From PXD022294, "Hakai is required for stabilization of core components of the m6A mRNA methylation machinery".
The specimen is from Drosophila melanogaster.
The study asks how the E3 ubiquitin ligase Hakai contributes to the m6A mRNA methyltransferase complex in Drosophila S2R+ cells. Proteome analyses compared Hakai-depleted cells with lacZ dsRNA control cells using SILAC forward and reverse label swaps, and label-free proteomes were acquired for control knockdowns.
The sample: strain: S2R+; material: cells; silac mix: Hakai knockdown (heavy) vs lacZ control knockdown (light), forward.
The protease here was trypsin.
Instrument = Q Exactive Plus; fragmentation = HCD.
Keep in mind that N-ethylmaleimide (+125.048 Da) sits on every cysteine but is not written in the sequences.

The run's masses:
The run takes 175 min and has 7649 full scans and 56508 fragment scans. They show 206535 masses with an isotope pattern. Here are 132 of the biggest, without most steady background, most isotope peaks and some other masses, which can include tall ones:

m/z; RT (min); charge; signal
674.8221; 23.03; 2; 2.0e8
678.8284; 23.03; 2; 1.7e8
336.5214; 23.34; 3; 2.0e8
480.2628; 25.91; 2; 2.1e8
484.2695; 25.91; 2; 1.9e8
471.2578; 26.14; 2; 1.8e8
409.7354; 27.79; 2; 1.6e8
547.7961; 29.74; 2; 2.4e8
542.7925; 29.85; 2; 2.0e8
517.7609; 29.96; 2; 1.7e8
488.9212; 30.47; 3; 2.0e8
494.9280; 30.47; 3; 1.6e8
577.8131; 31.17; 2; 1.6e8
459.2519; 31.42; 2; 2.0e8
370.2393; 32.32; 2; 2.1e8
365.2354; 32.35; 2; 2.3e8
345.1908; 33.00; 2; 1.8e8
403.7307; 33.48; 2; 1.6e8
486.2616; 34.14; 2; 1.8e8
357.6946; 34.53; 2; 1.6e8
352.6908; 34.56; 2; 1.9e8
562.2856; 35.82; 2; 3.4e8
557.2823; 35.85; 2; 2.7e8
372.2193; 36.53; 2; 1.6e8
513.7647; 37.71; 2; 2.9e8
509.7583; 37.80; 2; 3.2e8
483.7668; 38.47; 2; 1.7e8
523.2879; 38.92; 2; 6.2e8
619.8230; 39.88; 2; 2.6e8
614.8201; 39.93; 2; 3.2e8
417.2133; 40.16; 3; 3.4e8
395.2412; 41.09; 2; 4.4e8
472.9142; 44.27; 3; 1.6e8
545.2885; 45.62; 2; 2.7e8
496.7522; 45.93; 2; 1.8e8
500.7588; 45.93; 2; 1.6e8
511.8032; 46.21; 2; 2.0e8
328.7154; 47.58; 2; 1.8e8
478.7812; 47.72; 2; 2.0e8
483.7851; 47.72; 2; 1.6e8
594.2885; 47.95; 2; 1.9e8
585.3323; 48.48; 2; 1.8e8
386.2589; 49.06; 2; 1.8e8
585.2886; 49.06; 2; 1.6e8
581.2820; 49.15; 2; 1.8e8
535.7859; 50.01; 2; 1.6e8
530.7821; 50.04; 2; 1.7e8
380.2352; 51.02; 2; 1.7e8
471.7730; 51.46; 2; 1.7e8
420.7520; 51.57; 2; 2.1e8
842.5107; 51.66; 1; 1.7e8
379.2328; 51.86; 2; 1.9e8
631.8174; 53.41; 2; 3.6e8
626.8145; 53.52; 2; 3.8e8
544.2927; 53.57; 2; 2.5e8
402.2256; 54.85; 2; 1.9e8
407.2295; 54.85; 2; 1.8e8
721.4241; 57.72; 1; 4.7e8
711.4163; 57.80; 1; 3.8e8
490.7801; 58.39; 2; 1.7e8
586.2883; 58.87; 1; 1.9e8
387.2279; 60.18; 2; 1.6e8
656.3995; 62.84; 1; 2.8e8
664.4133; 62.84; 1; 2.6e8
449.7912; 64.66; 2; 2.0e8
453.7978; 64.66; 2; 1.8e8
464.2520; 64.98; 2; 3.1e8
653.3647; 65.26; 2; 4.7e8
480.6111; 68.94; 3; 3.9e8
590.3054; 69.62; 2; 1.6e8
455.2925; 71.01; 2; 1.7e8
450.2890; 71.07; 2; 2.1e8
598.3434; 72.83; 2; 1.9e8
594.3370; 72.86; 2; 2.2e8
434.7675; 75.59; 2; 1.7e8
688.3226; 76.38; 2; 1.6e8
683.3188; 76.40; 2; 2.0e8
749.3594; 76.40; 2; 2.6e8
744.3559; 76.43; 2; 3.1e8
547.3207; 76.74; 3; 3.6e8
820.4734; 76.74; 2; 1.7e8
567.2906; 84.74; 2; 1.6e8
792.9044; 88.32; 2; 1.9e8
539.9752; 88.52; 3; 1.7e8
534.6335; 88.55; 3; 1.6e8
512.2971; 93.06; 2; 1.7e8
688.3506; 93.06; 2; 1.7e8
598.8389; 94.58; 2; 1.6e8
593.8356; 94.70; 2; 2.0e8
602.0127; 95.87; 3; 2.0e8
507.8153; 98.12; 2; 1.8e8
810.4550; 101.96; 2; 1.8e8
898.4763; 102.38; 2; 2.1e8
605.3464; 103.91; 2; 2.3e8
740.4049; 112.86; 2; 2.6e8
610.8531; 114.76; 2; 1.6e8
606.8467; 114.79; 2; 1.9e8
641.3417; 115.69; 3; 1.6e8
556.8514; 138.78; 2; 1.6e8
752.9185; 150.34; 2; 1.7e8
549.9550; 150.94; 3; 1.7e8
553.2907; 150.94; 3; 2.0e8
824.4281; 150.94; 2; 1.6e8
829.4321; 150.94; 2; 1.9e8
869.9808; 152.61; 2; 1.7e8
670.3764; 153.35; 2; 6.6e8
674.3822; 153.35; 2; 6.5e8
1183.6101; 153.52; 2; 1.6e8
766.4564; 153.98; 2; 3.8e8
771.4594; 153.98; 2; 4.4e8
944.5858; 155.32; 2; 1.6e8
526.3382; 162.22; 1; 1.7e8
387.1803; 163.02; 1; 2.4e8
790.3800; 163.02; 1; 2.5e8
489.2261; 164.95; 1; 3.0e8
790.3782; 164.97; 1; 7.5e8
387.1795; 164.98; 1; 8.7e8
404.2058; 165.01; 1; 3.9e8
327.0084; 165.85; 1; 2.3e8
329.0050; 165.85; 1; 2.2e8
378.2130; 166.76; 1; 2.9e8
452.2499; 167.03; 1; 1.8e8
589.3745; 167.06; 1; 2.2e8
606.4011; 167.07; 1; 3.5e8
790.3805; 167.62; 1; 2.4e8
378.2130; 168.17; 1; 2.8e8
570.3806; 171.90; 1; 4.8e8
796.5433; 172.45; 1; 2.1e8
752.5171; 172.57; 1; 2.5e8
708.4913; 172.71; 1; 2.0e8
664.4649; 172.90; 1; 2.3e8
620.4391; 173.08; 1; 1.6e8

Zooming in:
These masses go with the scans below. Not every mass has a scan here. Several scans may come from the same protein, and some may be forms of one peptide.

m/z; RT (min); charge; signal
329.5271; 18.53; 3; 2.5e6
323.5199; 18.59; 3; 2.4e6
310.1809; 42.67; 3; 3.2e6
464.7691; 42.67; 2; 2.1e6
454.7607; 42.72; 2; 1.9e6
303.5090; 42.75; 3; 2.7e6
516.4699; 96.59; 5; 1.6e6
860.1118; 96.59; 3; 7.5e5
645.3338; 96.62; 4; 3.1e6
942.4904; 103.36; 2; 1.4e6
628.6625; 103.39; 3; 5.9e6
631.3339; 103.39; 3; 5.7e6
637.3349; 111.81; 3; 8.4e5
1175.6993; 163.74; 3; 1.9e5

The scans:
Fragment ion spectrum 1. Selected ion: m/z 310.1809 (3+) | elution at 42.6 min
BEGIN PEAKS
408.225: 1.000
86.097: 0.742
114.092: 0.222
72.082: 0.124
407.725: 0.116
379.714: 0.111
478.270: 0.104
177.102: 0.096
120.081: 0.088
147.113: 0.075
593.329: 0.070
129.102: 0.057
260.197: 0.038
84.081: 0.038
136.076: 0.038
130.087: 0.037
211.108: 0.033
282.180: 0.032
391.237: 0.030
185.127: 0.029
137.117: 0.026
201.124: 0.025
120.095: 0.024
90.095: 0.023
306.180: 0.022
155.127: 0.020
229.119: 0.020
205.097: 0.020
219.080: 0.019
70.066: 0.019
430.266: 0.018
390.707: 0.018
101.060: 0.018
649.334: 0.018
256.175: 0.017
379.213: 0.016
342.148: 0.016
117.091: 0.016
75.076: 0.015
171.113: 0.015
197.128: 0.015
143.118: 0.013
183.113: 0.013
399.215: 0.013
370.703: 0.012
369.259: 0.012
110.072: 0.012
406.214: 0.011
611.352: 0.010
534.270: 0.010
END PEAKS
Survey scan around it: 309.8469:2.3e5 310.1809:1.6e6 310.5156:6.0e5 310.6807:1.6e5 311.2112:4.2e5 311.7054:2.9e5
Candidates, best first:
* LGFYR[Label:13C(6)15N(4)]PR[Label:13C(6)15N(4)] (probable, 95%)
Source protein: cyclin-dependent kinase (Eip63E, M9PE01)
Peaks accounted for: y6++ 408.225; immonium L/I 86.097; y5++ 379.714; int GF-CO 177.102; immonium F 120.081; immonium Y 136.076; y2 282.180; y1 185.127; y4++ 306.180; int GF 205.097; immonium P 70.066; b2 171.113; a2 143.118; y4 611.352; int GFYR[Label:13C(6)15N(4)] 534.270

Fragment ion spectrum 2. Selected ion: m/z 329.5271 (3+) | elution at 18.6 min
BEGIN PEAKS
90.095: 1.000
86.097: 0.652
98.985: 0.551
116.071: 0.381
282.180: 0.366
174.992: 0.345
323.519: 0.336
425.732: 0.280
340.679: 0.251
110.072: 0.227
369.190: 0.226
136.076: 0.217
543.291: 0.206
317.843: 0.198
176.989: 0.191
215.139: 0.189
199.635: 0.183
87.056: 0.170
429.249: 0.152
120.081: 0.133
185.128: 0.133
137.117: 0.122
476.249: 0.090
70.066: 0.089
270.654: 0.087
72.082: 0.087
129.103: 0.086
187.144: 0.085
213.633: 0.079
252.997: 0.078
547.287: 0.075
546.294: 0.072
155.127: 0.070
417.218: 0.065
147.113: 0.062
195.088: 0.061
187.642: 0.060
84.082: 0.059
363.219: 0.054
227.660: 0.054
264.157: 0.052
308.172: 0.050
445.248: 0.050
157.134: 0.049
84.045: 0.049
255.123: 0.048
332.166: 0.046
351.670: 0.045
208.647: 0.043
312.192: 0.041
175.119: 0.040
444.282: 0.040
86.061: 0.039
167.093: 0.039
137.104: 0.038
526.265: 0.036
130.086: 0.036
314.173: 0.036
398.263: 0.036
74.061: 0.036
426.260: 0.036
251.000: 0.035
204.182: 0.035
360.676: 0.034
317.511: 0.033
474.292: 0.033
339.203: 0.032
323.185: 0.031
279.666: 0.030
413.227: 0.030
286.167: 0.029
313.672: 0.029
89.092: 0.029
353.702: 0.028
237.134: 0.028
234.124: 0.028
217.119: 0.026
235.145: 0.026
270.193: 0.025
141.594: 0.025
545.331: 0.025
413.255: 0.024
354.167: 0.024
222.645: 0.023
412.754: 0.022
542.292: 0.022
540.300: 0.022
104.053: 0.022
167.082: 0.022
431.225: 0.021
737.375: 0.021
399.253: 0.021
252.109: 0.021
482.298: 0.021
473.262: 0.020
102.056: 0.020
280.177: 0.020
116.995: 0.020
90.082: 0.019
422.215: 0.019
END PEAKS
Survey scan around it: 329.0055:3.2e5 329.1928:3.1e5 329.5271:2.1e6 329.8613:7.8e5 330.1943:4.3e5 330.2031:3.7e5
Candidates, best first:
* K[Label:13C(6)15N(2)]LGHNFPR[Label:13C(6)15N(4)] (secure, 99%)
Source protein: cyclin-dependent kinase (Eip63E, M9PE01)
Peaks accounted for: immonium L/I 86.097; y2 282.180; y7++ 425.732; y5++ 340.679; immonium H 110.072; y6++ 369.190; y4 543.291; immonium N 87.056; y3 429.249; immonium F 120.081; y1 185.128; immonium P 70.066; y7-NH3++ 417.218; int LGH 308.172; y5-NH3++ 332.166; b4 444.282; y4-NH3 526.265; y6-NH3++ 360.676; b5++ 279.666; y2++ 141.594; b4++ 222.645; y6 737.375; int LGHN 422.215

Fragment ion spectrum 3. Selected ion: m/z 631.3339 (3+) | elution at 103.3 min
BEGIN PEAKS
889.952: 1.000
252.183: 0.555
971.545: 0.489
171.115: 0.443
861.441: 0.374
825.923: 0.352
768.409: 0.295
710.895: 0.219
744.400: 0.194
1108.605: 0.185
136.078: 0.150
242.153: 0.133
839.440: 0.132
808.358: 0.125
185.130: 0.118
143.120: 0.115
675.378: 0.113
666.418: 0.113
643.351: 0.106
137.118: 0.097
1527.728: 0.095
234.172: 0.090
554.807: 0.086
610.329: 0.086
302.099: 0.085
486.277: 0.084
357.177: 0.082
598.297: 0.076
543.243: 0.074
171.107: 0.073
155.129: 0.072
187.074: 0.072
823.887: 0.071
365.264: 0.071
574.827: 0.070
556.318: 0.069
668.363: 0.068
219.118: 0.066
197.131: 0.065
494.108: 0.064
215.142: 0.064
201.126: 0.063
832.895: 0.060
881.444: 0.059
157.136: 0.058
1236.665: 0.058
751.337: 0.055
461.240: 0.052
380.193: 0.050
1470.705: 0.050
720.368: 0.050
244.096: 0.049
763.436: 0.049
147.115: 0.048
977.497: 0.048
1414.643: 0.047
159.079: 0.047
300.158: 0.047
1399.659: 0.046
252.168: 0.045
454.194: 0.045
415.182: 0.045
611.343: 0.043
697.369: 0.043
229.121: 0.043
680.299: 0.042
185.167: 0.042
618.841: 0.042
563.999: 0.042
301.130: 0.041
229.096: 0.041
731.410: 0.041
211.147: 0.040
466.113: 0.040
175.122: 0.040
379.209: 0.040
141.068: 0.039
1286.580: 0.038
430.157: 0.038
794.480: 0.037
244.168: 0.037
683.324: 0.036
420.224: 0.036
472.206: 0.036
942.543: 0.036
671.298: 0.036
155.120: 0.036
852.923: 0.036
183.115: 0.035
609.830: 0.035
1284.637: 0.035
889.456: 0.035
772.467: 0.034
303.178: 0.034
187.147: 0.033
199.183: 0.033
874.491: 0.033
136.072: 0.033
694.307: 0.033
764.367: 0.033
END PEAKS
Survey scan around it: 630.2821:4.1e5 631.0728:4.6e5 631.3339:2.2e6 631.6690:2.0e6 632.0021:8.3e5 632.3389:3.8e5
Candidates, best first:
* LGADDALQHPYFAQLPK[Label:13C(6)15N(2)] (secure, 99%)
Source protein: cyclin-dependent kinase (Eip63E, M9PE01)
Peaks accounted for: y16++ 889.952; y2 252.183; y8 971.545; b2 171.115; y15++ 861.441; y14++ 825.923; y13++ 768.409; y12++ 710.895; y9 1108.605; immonium Y 136.078; b3 242.153; int AL 185.130; a2 143.120; y11++ 675.378; y1-H2O 137.118; b14 1527.728; y2-H2O 234.172; y9++ 554.807; y10-NH3++ 610.329; int ADD 302.099; y8++ 486.277; b4 357.177; b6 543.243; y1 155.129; int AD 187.074; y3 365.264; y16-NH3++ 881.444; int AL-CO 157.136; y10 1236.665; int GAD 244.096; int DAL 300.158; b13 1399.659; b5-H2O 454.194; int DDAL 415.182; y10++ 618.841; int LP 211.147; int LQH 379.209; b5 472.206; y15-NH3++ 852.923; y7 874.491; b14++ 764.367

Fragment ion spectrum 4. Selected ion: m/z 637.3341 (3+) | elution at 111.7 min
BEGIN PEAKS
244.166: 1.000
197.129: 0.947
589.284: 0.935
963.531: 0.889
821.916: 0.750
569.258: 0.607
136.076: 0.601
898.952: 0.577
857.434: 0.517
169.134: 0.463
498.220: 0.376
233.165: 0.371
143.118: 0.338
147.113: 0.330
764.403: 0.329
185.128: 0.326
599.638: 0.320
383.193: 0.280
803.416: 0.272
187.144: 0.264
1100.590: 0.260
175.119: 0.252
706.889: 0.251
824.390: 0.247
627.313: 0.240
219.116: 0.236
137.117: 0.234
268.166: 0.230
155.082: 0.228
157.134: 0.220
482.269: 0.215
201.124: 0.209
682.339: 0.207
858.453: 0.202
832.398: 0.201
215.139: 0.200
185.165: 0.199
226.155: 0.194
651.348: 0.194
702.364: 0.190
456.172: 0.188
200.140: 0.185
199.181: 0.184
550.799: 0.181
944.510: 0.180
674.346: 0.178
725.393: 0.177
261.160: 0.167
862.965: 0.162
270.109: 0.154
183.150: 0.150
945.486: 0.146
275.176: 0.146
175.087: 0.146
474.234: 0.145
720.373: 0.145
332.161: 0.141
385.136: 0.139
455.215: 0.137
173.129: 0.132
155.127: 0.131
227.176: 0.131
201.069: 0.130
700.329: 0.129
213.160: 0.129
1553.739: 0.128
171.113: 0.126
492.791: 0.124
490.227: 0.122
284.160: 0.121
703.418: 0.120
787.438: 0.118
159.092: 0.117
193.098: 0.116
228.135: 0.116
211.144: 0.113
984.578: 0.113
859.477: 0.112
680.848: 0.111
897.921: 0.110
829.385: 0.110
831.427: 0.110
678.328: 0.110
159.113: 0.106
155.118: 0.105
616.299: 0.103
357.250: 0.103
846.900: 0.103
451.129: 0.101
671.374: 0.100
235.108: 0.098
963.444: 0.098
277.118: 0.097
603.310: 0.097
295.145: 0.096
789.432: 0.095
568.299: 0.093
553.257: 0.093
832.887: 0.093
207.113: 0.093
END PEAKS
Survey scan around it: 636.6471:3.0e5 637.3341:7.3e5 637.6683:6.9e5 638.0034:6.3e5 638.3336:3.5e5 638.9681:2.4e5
Candidates, best first:
* [Delta:H(2)C(2)]-LGADDALQHPYFAQLPK (favoured, 80%)
Source protein: cyclin-dependent kinase (Eip63E, M9PE01), if the peptide is right
Peaks accounted for: y2 244.166; b2 197.129; y8 963.531; y14++ 821.916; b6 569.258; immonium Y 136.076; y15++ 857.434; a2 169.134; b5 498.220; y1 147.113; y13++ 764.403; int AL 185.128; b4 383.193; y9 1100.590; y12++ 706.889; b3 268.166; int AL-CO 157.134; y8++ 482.269; b7 682.339; y2-H2O 226.155; y9++ 550.799; int LP-CO 183.150; b9++ 474.234; int PYFAQL 720.373; b14 1553.739; y6 703.418; int LP 211.144; y3 357.250; y11++ 671.374

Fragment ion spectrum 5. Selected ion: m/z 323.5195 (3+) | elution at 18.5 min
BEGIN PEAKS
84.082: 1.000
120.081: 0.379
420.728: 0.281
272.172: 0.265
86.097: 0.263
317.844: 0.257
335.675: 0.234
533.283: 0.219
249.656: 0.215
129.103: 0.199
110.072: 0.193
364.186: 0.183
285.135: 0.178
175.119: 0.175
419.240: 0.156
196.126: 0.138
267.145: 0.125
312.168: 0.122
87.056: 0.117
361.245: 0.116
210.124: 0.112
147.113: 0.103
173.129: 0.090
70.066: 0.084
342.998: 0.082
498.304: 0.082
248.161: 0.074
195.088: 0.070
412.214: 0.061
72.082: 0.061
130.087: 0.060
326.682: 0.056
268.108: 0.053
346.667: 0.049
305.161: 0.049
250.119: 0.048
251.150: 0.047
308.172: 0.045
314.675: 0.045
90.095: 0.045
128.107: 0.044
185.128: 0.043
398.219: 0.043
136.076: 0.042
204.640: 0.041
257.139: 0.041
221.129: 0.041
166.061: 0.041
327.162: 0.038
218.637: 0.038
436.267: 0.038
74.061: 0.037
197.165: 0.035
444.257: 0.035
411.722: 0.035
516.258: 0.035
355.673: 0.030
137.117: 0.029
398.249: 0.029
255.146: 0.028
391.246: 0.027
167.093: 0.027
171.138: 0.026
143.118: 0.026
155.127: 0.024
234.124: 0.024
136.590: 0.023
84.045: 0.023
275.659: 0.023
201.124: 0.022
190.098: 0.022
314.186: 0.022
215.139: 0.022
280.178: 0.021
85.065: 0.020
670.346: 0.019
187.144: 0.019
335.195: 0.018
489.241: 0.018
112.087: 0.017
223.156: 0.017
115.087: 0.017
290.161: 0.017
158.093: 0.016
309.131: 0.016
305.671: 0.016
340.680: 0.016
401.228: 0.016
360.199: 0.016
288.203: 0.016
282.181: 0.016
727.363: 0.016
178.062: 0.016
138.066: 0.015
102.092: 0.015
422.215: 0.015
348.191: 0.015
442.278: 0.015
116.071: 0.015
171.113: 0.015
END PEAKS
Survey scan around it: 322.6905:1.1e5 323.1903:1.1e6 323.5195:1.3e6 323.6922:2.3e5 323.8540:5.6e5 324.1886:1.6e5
Candidates, best first:
* KLGHNFPR (secure, 99%)
Source protein: cyclin-dependent kinase (Eip63E, M9PE01)
Peaks accounted for: immonium K-NH3 84.082; immonium F 120.081; y7++ 420.728; y2 272.172; immonium L/I 86.097; prec-NH3+++ 317.844; y5++ 335.675; y4 533.283; immonium H 110.072; y6++ 364.186; y1 175.119; y3 419.240; y4++ 267.145; immonium N 87.056; y3++ 210.124; immonium P 70.066; int GH 195.088; y7-NH3++ 412.214; int LGH 308.172; y5-NH3++ 327.162; b4++ 218.637; b4 436.267; y4-NH3 516.258; y6-NH3++ 355.673; y2-NH3 255.146; int GH-CO 167.093; int LG-CO 143.118; y2++ 136.590; b5++ 275.659; y5 670.346; immonium R-NH3 112.087; y1-NH3 158.093; int GHN 309.131; b6-NH3++ 340.680; y3-H2O 401.228; b3-NH3 282.181; y6 727.363; int LGHN 422.215; int LG 171.113

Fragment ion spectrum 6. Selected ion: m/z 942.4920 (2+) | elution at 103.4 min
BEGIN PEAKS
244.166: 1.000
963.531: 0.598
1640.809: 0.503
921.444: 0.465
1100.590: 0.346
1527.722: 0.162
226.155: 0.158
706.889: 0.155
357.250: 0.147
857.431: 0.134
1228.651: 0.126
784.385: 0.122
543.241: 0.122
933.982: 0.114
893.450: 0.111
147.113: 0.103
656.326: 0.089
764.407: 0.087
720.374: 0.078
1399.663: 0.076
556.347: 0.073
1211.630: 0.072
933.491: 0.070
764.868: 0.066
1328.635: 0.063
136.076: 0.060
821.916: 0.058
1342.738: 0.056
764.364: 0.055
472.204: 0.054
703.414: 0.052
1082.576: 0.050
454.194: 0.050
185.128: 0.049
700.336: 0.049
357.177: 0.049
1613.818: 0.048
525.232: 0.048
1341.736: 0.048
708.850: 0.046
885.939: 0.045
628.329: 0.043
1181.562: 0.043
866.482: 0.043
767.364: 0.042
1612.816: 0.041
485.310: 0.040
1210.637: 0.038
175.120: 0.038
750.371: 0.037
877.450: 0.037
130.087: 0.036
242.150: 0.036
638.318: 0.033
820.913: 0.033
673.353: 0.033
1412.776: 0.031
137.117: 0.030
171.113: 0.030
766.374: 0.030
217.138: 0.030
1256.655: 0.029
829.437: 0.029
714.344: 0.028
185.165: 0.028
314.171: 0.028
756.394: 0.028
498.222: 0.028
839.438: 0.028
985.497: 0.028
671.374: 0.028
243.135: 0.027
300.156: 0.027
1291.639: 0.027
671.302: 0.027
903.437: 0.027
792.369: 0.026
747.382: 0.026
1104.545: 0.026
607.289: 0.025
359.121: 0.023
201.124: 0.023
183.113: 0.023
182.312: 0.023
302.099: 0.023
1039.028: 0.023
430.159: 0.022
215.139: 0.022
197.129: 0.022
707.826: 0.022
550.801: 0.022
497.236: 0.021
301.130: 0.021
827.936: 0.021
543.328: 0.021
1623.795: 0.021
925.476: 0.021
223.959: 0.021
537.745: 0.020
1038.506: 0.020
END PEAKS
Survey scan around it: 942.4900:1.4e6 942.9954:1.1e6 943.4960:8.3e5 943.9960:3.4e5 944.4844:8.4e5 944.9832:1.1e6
Compared with scan 3, this peptide measures about 8.01 Da lighter. Shared peaks include scan 3's b2, b3, b4, b5, b6, b13, b14 and b14++. Shifted by that mass: that scan's y1 to 147.113, y2 to 244.166, y3 to 357.250, y7 to 866.482, y8 to 963.531.
Candidates, best first:
* LGADDALQHPYFAQLPK (secure, 99%)
Source protein: cyclin-dependent kinase (Eip63E, M9PE01)
Peaks accounted for: y2 244.166; y8 963.531; b15 1640.809; b9 921.444; y9 1100.590; b14 1527.722; y2-H2O 226.155; y12++ 706.889; y3 357.250; y15++ 857.431; y10 1228.651; b8 784.385; b6 543.241; prec-NH3++ 933.982; a9 893.450; y1 147.113; b7 656.326; y13++ 764.407; int PYFAQL 720.374; b13 1399.663; y5 556.347; y10-NH3 1211.630; prec-H2O++ 933.491; b14++ isotope 764.868; b12 1328.635; immonium Y 136.076; y14++ 821.916; y11 isotope 1342.738; b14++ 764.364; b5 472.204; y6 703.414; b5-H2O 454.194; int AL 185.128; b13++ 700.336; b4 357.177; a15 isotope 1613.818; b6-H2O 525.232; y11 1341.736; y16++ 885.939; a7 628.329; b11 1181.562; y7 866.482; b8-NH3 767.364; a15 1612.816; y4 485.310; y1-NH3 130.087; b3 242.150; b7-H2O 638.318; b15++ 820.913; y12 1412.776; b2 171.113; b8-H2O 766.374; a8 756.394; y11++ 671.374; int DAL 300.156; b9-H2O 903.437; int PYFAQ 607.289; int GADD 359.121; int ADD 302.099; y9++ 550.801; b15-NH3 1623.795

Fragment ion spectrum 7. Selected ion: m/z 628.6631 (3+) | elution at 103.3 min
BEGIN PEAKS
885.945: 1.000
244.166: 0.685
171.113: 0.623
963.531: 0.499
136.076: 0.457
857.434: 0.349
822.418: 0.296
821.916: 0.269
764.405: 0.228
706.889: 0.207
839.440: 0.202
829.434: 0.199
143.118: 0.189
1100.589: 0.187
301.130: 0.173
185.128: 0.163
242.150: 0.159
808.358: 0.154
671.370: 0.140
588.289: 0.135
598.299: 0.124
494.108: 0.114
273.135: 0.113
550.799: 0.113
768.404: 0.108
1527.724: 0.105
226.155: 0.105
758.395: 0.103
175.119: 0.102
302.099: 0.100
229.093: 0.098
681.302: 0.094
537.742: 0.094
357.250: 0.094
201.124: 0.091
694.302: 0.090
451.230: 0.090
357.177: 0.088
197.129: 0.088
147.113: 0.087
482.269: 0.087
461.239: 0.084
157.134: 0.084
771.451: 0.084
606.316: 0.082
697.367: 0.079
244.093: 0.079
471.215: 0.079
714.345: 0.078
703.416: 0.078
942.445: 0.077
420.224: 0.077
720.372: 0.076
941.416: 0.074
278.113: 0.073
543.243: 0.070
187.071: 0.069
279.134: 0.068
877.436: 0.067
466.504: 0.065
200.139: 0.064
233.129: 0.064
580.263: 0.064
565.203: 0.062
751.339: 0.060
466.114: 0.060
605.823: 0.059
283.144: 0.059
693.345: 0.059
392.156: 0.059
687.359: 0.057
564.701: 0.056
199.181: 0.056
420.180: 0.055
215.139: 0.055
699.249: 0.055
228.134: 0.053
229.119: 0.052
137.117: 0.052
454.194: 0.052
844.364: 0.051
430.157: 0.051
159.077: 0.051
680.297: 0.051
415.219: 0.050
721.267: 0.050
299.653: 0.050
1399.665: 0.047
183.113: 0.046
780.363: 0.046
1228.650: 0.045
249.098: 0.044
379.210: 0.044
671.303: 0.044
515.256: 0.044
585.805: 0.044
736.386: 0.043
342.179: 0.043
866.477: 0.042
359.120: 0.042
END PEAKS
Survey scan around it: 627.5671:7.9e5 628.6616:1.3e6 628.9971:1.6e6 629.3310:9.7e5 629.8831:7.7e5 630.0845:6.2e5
The same neutral mass as scan 6, at another charge and at about the same time. Recurring here: scan 6's y9++, y10, y11++, y12++, y13++, y14++, y15++ and y16++.
Candidates, best first:
* LGADDALQHPYFAQLPK (secure, 99%)
Source protein: cyclin-dependent kinase (Eip63E, M9PE01)
Peaks accounted for: y16++ 885.945; y2 244.166; b2 171.113; y8 963.531; immonium Y 136.076; y15++ 857.434; y14++ isotope 822.418; y14++ 821.916; y13++ 764.405; y12++ 706.889; a2 143.118; y9 1100.589; int AL 185.128; b3 242.150; y11++ 671.370; y9++ 550.799; b14 1527.724; y2-H2O 226.155; int ADD 302.099; y3 357.250; b4 357.177; y1 147.113; y8++ 482.269; int AL-CO 157.134; y10-NH3++ 606.316; int GAD 244.093; y6 703.416; int PYFAQL 720.372; b6 543.243; int AD 187.071; y16-NH3++ 877.436; b5-H2O 454.194; int AD-CO 159.077; b13 1399.665; y10 1228.650; int LQH 379.210; y7 866.477; int GADD 359.120

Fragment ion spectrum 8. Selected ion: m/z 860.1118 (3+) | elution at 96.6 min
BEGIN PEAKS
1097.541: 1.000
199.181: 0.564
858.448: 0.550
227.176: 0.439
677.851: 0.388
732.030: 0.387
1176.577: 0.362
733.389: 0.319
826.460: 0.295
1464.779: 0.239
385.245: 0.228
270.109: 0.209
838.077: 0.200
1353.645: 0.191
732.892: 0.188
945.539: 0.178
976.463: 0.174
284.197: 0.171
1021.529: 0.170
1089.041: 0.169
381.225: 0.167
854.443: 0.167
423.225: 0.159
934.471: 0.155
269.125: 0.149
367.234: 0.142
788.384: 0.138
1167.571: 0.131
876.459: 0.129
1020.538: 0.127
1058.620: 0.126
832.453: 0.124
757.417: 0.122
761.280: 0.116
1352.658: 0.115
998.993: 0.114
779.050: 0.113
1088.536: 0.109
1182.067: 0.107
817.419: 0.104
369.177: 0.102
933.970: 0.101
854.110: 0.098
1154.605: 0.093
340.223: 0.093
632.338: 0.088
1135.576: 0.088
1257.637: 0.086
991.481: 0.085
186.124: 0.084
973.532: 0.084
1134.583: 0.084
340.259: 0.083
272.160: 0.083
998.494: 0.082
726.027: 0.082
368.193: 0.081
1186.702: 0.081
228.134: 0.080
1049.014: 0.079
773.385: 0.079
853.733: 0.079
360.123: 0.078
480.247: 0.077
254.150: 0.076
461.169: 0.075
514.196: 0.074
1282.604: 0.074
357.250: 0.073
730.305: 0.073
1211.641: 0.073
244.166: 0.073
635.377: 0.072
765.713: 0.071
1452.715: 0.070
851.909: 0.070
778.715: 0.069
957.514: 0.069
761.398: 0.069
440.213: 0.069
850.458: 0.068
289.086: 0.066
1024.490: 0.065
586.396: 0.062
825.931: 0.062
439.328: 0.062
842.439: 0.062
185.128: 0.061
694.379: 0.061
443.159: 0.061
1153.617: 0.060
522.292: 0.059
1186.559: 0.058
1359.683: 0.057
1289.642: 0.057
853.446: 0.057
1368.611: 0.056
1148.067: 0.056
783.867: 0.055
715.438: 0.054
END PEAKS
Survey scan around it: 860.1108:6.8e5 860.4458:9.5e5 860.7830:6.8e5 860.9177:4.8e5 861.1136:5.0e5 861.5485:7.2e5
Candidates, best first:
* LLGTPTEDTWPGVTHFPGYKPHK (secure, 99%)
Source protein: cyclin-dependent kinase (Eip63E, M9PE01)
Peaks accounted for: y19++ 1097.541; a2 199.181; b2 227.176; y21++ 1176.577; y13++ isotope 733.389; y7 826.460; y13 1464.779; b4 385.245; y13++ 732.892; b3 284.197; y19-H2O++ isotope 1089.041; y3 381.225; prec-H2O+++ isotope 854.443; y16++ isotope 934.471; b4-H2O 367.234; y21-H2O++ 1167.571; y15++ 876.459; y17++ isotope 998.993; y19-H2O++ 1088.536; y14-NH3++ 817.419; y16++ 933.970; prec-H2O+++ 854.110; y8 973.532; int LGT 272.160; y17++ 998.494; y18++ 1049.014; int PGV 254.150; a4 357.250; int PTEDTW 730.305; y10 1211.641; y20+++ 765.713; y14++ 825.931; b7-H2O 694.379

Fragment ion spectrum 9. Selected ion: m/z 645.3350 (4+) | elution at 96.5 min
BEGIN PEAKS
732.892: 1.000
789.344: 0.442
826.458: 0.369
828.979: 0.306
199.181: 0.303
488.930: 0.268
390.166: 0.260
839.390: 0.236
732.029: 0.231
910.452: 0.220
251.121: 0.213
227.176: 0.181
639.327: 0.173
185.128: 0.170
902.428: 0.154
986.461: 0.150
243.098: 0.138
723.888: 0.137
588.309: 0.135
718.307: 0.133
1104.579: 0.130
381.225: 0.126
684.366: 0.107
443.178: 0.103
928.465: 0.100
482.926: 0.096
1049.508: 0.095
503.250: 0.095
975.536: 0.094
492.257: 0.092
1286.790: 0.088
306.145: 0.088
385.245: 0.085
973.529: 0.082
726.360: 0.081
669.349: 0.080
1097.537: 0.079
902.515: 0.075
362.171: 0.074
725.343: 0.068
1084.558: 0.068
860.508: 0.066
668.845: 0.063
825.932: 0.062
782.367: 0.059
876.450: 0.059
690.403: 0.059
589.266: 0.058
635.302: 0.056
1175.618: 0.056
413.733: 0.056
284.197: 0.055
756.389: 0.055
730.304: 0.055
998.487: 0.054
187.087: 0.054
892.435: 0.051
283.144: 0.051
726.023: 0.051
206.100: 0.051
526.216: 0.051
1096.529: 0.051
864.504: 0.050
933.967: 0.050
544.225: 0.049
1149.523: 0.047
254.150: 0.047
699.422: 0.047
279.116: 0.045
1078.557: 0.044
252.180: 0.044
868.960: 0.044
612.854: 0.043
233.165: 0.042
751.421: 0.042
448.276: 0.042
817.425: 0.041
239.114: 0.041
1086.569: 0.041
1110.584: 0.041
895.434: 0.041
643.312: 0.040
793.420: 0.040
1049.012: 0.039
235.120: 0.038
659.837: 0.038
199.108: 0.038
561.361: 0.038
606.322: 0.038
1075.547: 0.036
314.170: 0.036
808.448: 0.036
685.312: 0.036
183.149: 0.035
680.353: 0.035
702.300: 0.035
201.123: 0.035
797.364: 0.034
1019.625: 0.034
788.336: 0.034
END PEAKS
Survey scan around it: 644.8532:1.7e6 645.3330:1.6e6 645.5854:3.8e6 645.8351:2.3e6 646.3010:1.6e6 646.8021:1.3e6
Same neutral mass as scan 8, at another charge and at about the same time. Shared peaks include scan 8's y8, y13++, y14++, y15++, y16++, y17++, y18++ and y19++.
Candidates, best first:
* LLGTPTEDTWPGVTHFPGYKPHK (secure, 99%)
Source protein: cyclin-dependent kinase (Eip63E, M9PE01)
Peaks accounted for: y13++ 732.892; y7 826.458; a2 199.181; y13+++ 488.930; y19+++ 732.029; b9-H2O 910.452; b2 227.176; int PGVTHF 639.327; y13-H2O++ 723.888; y3 381.225; y12++ 684.366; int PTED 443.178; b9 928.465; y18++ isotope 1049.508; int PGVTH 492.257; b4 385.245; y8 973.529; y19++ 1097.537; y14++ 825.932; y15++ 876.450; y7++ 413.733; b3 284.197; int PTEDTW 730.304; y17++ 998.487; b10-H2O 1096.529; y16++ 933.967; int PTEDT 544.225; int PGV 254.150; y14-NH3++ 817.425; y9 1110.584; y18++ 1049.012; y10++ 606.322; int PGYKPH 680.353

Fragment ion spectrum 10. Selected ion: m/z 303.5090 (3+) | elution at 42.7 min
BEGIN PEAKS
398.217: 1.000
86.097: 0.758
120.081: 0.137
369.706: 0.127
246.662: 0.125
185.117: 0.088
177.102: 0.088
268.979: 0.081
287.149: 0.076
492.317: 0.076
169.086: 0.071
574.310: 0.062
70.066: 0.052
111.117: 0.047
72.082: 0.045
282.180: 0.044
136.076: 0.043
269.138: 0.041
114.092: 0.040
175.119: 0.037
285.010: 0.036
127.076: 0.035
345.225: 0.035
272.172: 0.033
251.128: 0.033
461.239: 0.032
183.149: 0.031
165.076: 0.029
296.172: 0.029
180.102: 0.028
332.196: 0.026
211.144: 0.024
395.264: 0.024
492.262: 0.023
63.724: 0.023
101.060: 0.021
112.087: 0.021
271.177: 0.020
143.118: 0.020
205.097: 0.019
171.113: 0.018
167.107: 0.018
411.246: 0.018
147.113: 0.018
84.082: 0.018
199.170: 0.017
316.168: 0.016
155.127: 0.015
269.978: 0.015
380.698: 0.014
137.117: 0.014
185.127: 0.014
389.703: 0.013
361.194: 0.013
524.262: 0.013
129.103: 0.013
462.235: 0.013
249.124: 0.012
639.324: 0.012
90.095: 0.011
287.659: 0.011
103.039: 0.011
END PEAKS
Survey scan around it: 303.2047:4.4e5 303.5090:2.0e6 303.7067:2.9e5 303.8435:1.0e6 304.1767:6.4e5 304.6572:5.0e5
Compared with scan 1, the neutral mass is about 20.02 Da lighter. Recurring here: scan 1's b2. Moved by the same mass, divided by the ion's charge: scan 1's y4++ to 296.172, y5++ to 369.706, y6++ to 398.217.
Candidates, best first:
* LGFYRPR (probable, 85%)
Source protein: cyclin-dependent kinase (Eip63E, M9PE01)
Peaks accounted for: y6++ 398.217; immonium L/I 86.097; immonium F 120.081; y5++ 369.706; int GF-CO 177.102; y4-NH3 574.310; immonium P 70.066; immonium Y 136.076; y1 175.119; y2 272.172; y4++ 296.172; immonium R-NH3 112.087; a2 143.118; int GF 205.097; b2 171.113; y3-NH3 411.246; y6-NH3++ 389.703; y5-NH3++ 361.194; int GFYR 524.262; y4-NH3++ 287.659

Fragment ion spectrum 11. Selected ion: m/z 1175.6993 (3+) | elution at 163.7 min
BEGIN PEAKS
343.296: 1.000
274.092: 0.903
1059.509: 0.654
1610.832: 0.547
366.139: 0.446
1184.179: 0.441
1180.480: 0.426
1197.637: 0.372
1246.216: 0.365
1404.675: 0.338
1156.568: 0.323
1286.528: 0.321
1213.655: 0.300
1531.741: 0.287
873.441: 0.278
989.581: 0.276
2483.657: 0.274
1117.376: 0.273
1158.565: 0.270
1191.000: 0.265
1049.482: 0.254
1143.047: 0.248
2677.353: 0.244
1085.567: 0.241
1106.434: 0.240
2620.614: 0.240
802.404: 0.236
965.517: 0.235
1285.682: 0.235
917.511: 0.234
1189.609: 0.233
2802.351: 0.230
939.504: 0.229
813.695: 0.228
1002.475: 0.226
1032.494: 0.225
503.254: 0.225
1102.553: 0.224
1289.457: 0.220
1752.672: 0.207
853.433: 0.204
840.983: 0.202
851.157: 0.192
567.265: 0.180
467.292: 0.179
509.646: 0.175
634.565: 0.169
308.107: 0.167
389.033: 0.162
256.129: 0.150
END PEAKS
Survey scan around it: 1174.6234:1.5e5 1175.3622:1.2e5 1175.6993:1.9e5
Candidates, best first: no confident match

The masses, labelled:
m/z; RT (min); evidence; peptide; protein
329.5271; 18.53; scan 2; K[Label:13C(6)15N(2)]LGHNFPR[Label:13C(6)15N(4)]; Eip63E
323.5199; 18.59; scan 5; KLGHNFPR; Eip63E
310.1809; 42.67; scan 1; LGFYR[Label:13C(6)15N(4)]PR[Label:13C(6)15N(4)]; Eip63E
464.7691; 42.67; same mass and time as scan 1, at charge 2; LGFYR[Label:13C(6)15N(4)]PR[Label:13C(6)15N(4)]; Eip63E
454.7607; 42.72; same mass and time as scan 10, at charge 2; LGFYRPR; Eip63E
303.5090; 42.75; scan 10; LGFYRPR; Eip63E
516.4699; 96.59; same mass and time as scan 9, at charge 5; LLGTPTEDTWPGVTHFPGYKPHK; Eip63E
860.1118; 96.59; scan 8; LLGTPTEDTWPGVTHFPGYKPHK; Eip63E
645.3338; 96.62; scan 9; LLGTPTEDTWPGVTHFPGYKPHK; Eip63E
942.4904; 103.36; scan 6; LGADDALQHPYFAQLPK; Eip63E
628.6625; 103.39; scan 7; LGADDALQHPYFAQLPK; Eip63E
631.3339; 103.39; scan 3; LGADDALQHPYFAQLPK[Label:13C(6)15N(2)]; Eip63E
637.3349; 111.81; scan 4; [Delta:H(2)C(2)]-LGADDALQHPYFAQLPK (uncertain); Eip63E, if the peptide is right
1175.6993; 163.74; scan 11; unknown; -

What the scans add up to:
- Scans 1, 2, 3, 5, 6, 7, 8, 9 and 10: 4 peptides of cyclin-dependent kinase (Eip63E, M9PE01). These scans cover residues 418-455 and 478-494 of its 538 residues. Scan 4 may belong here too.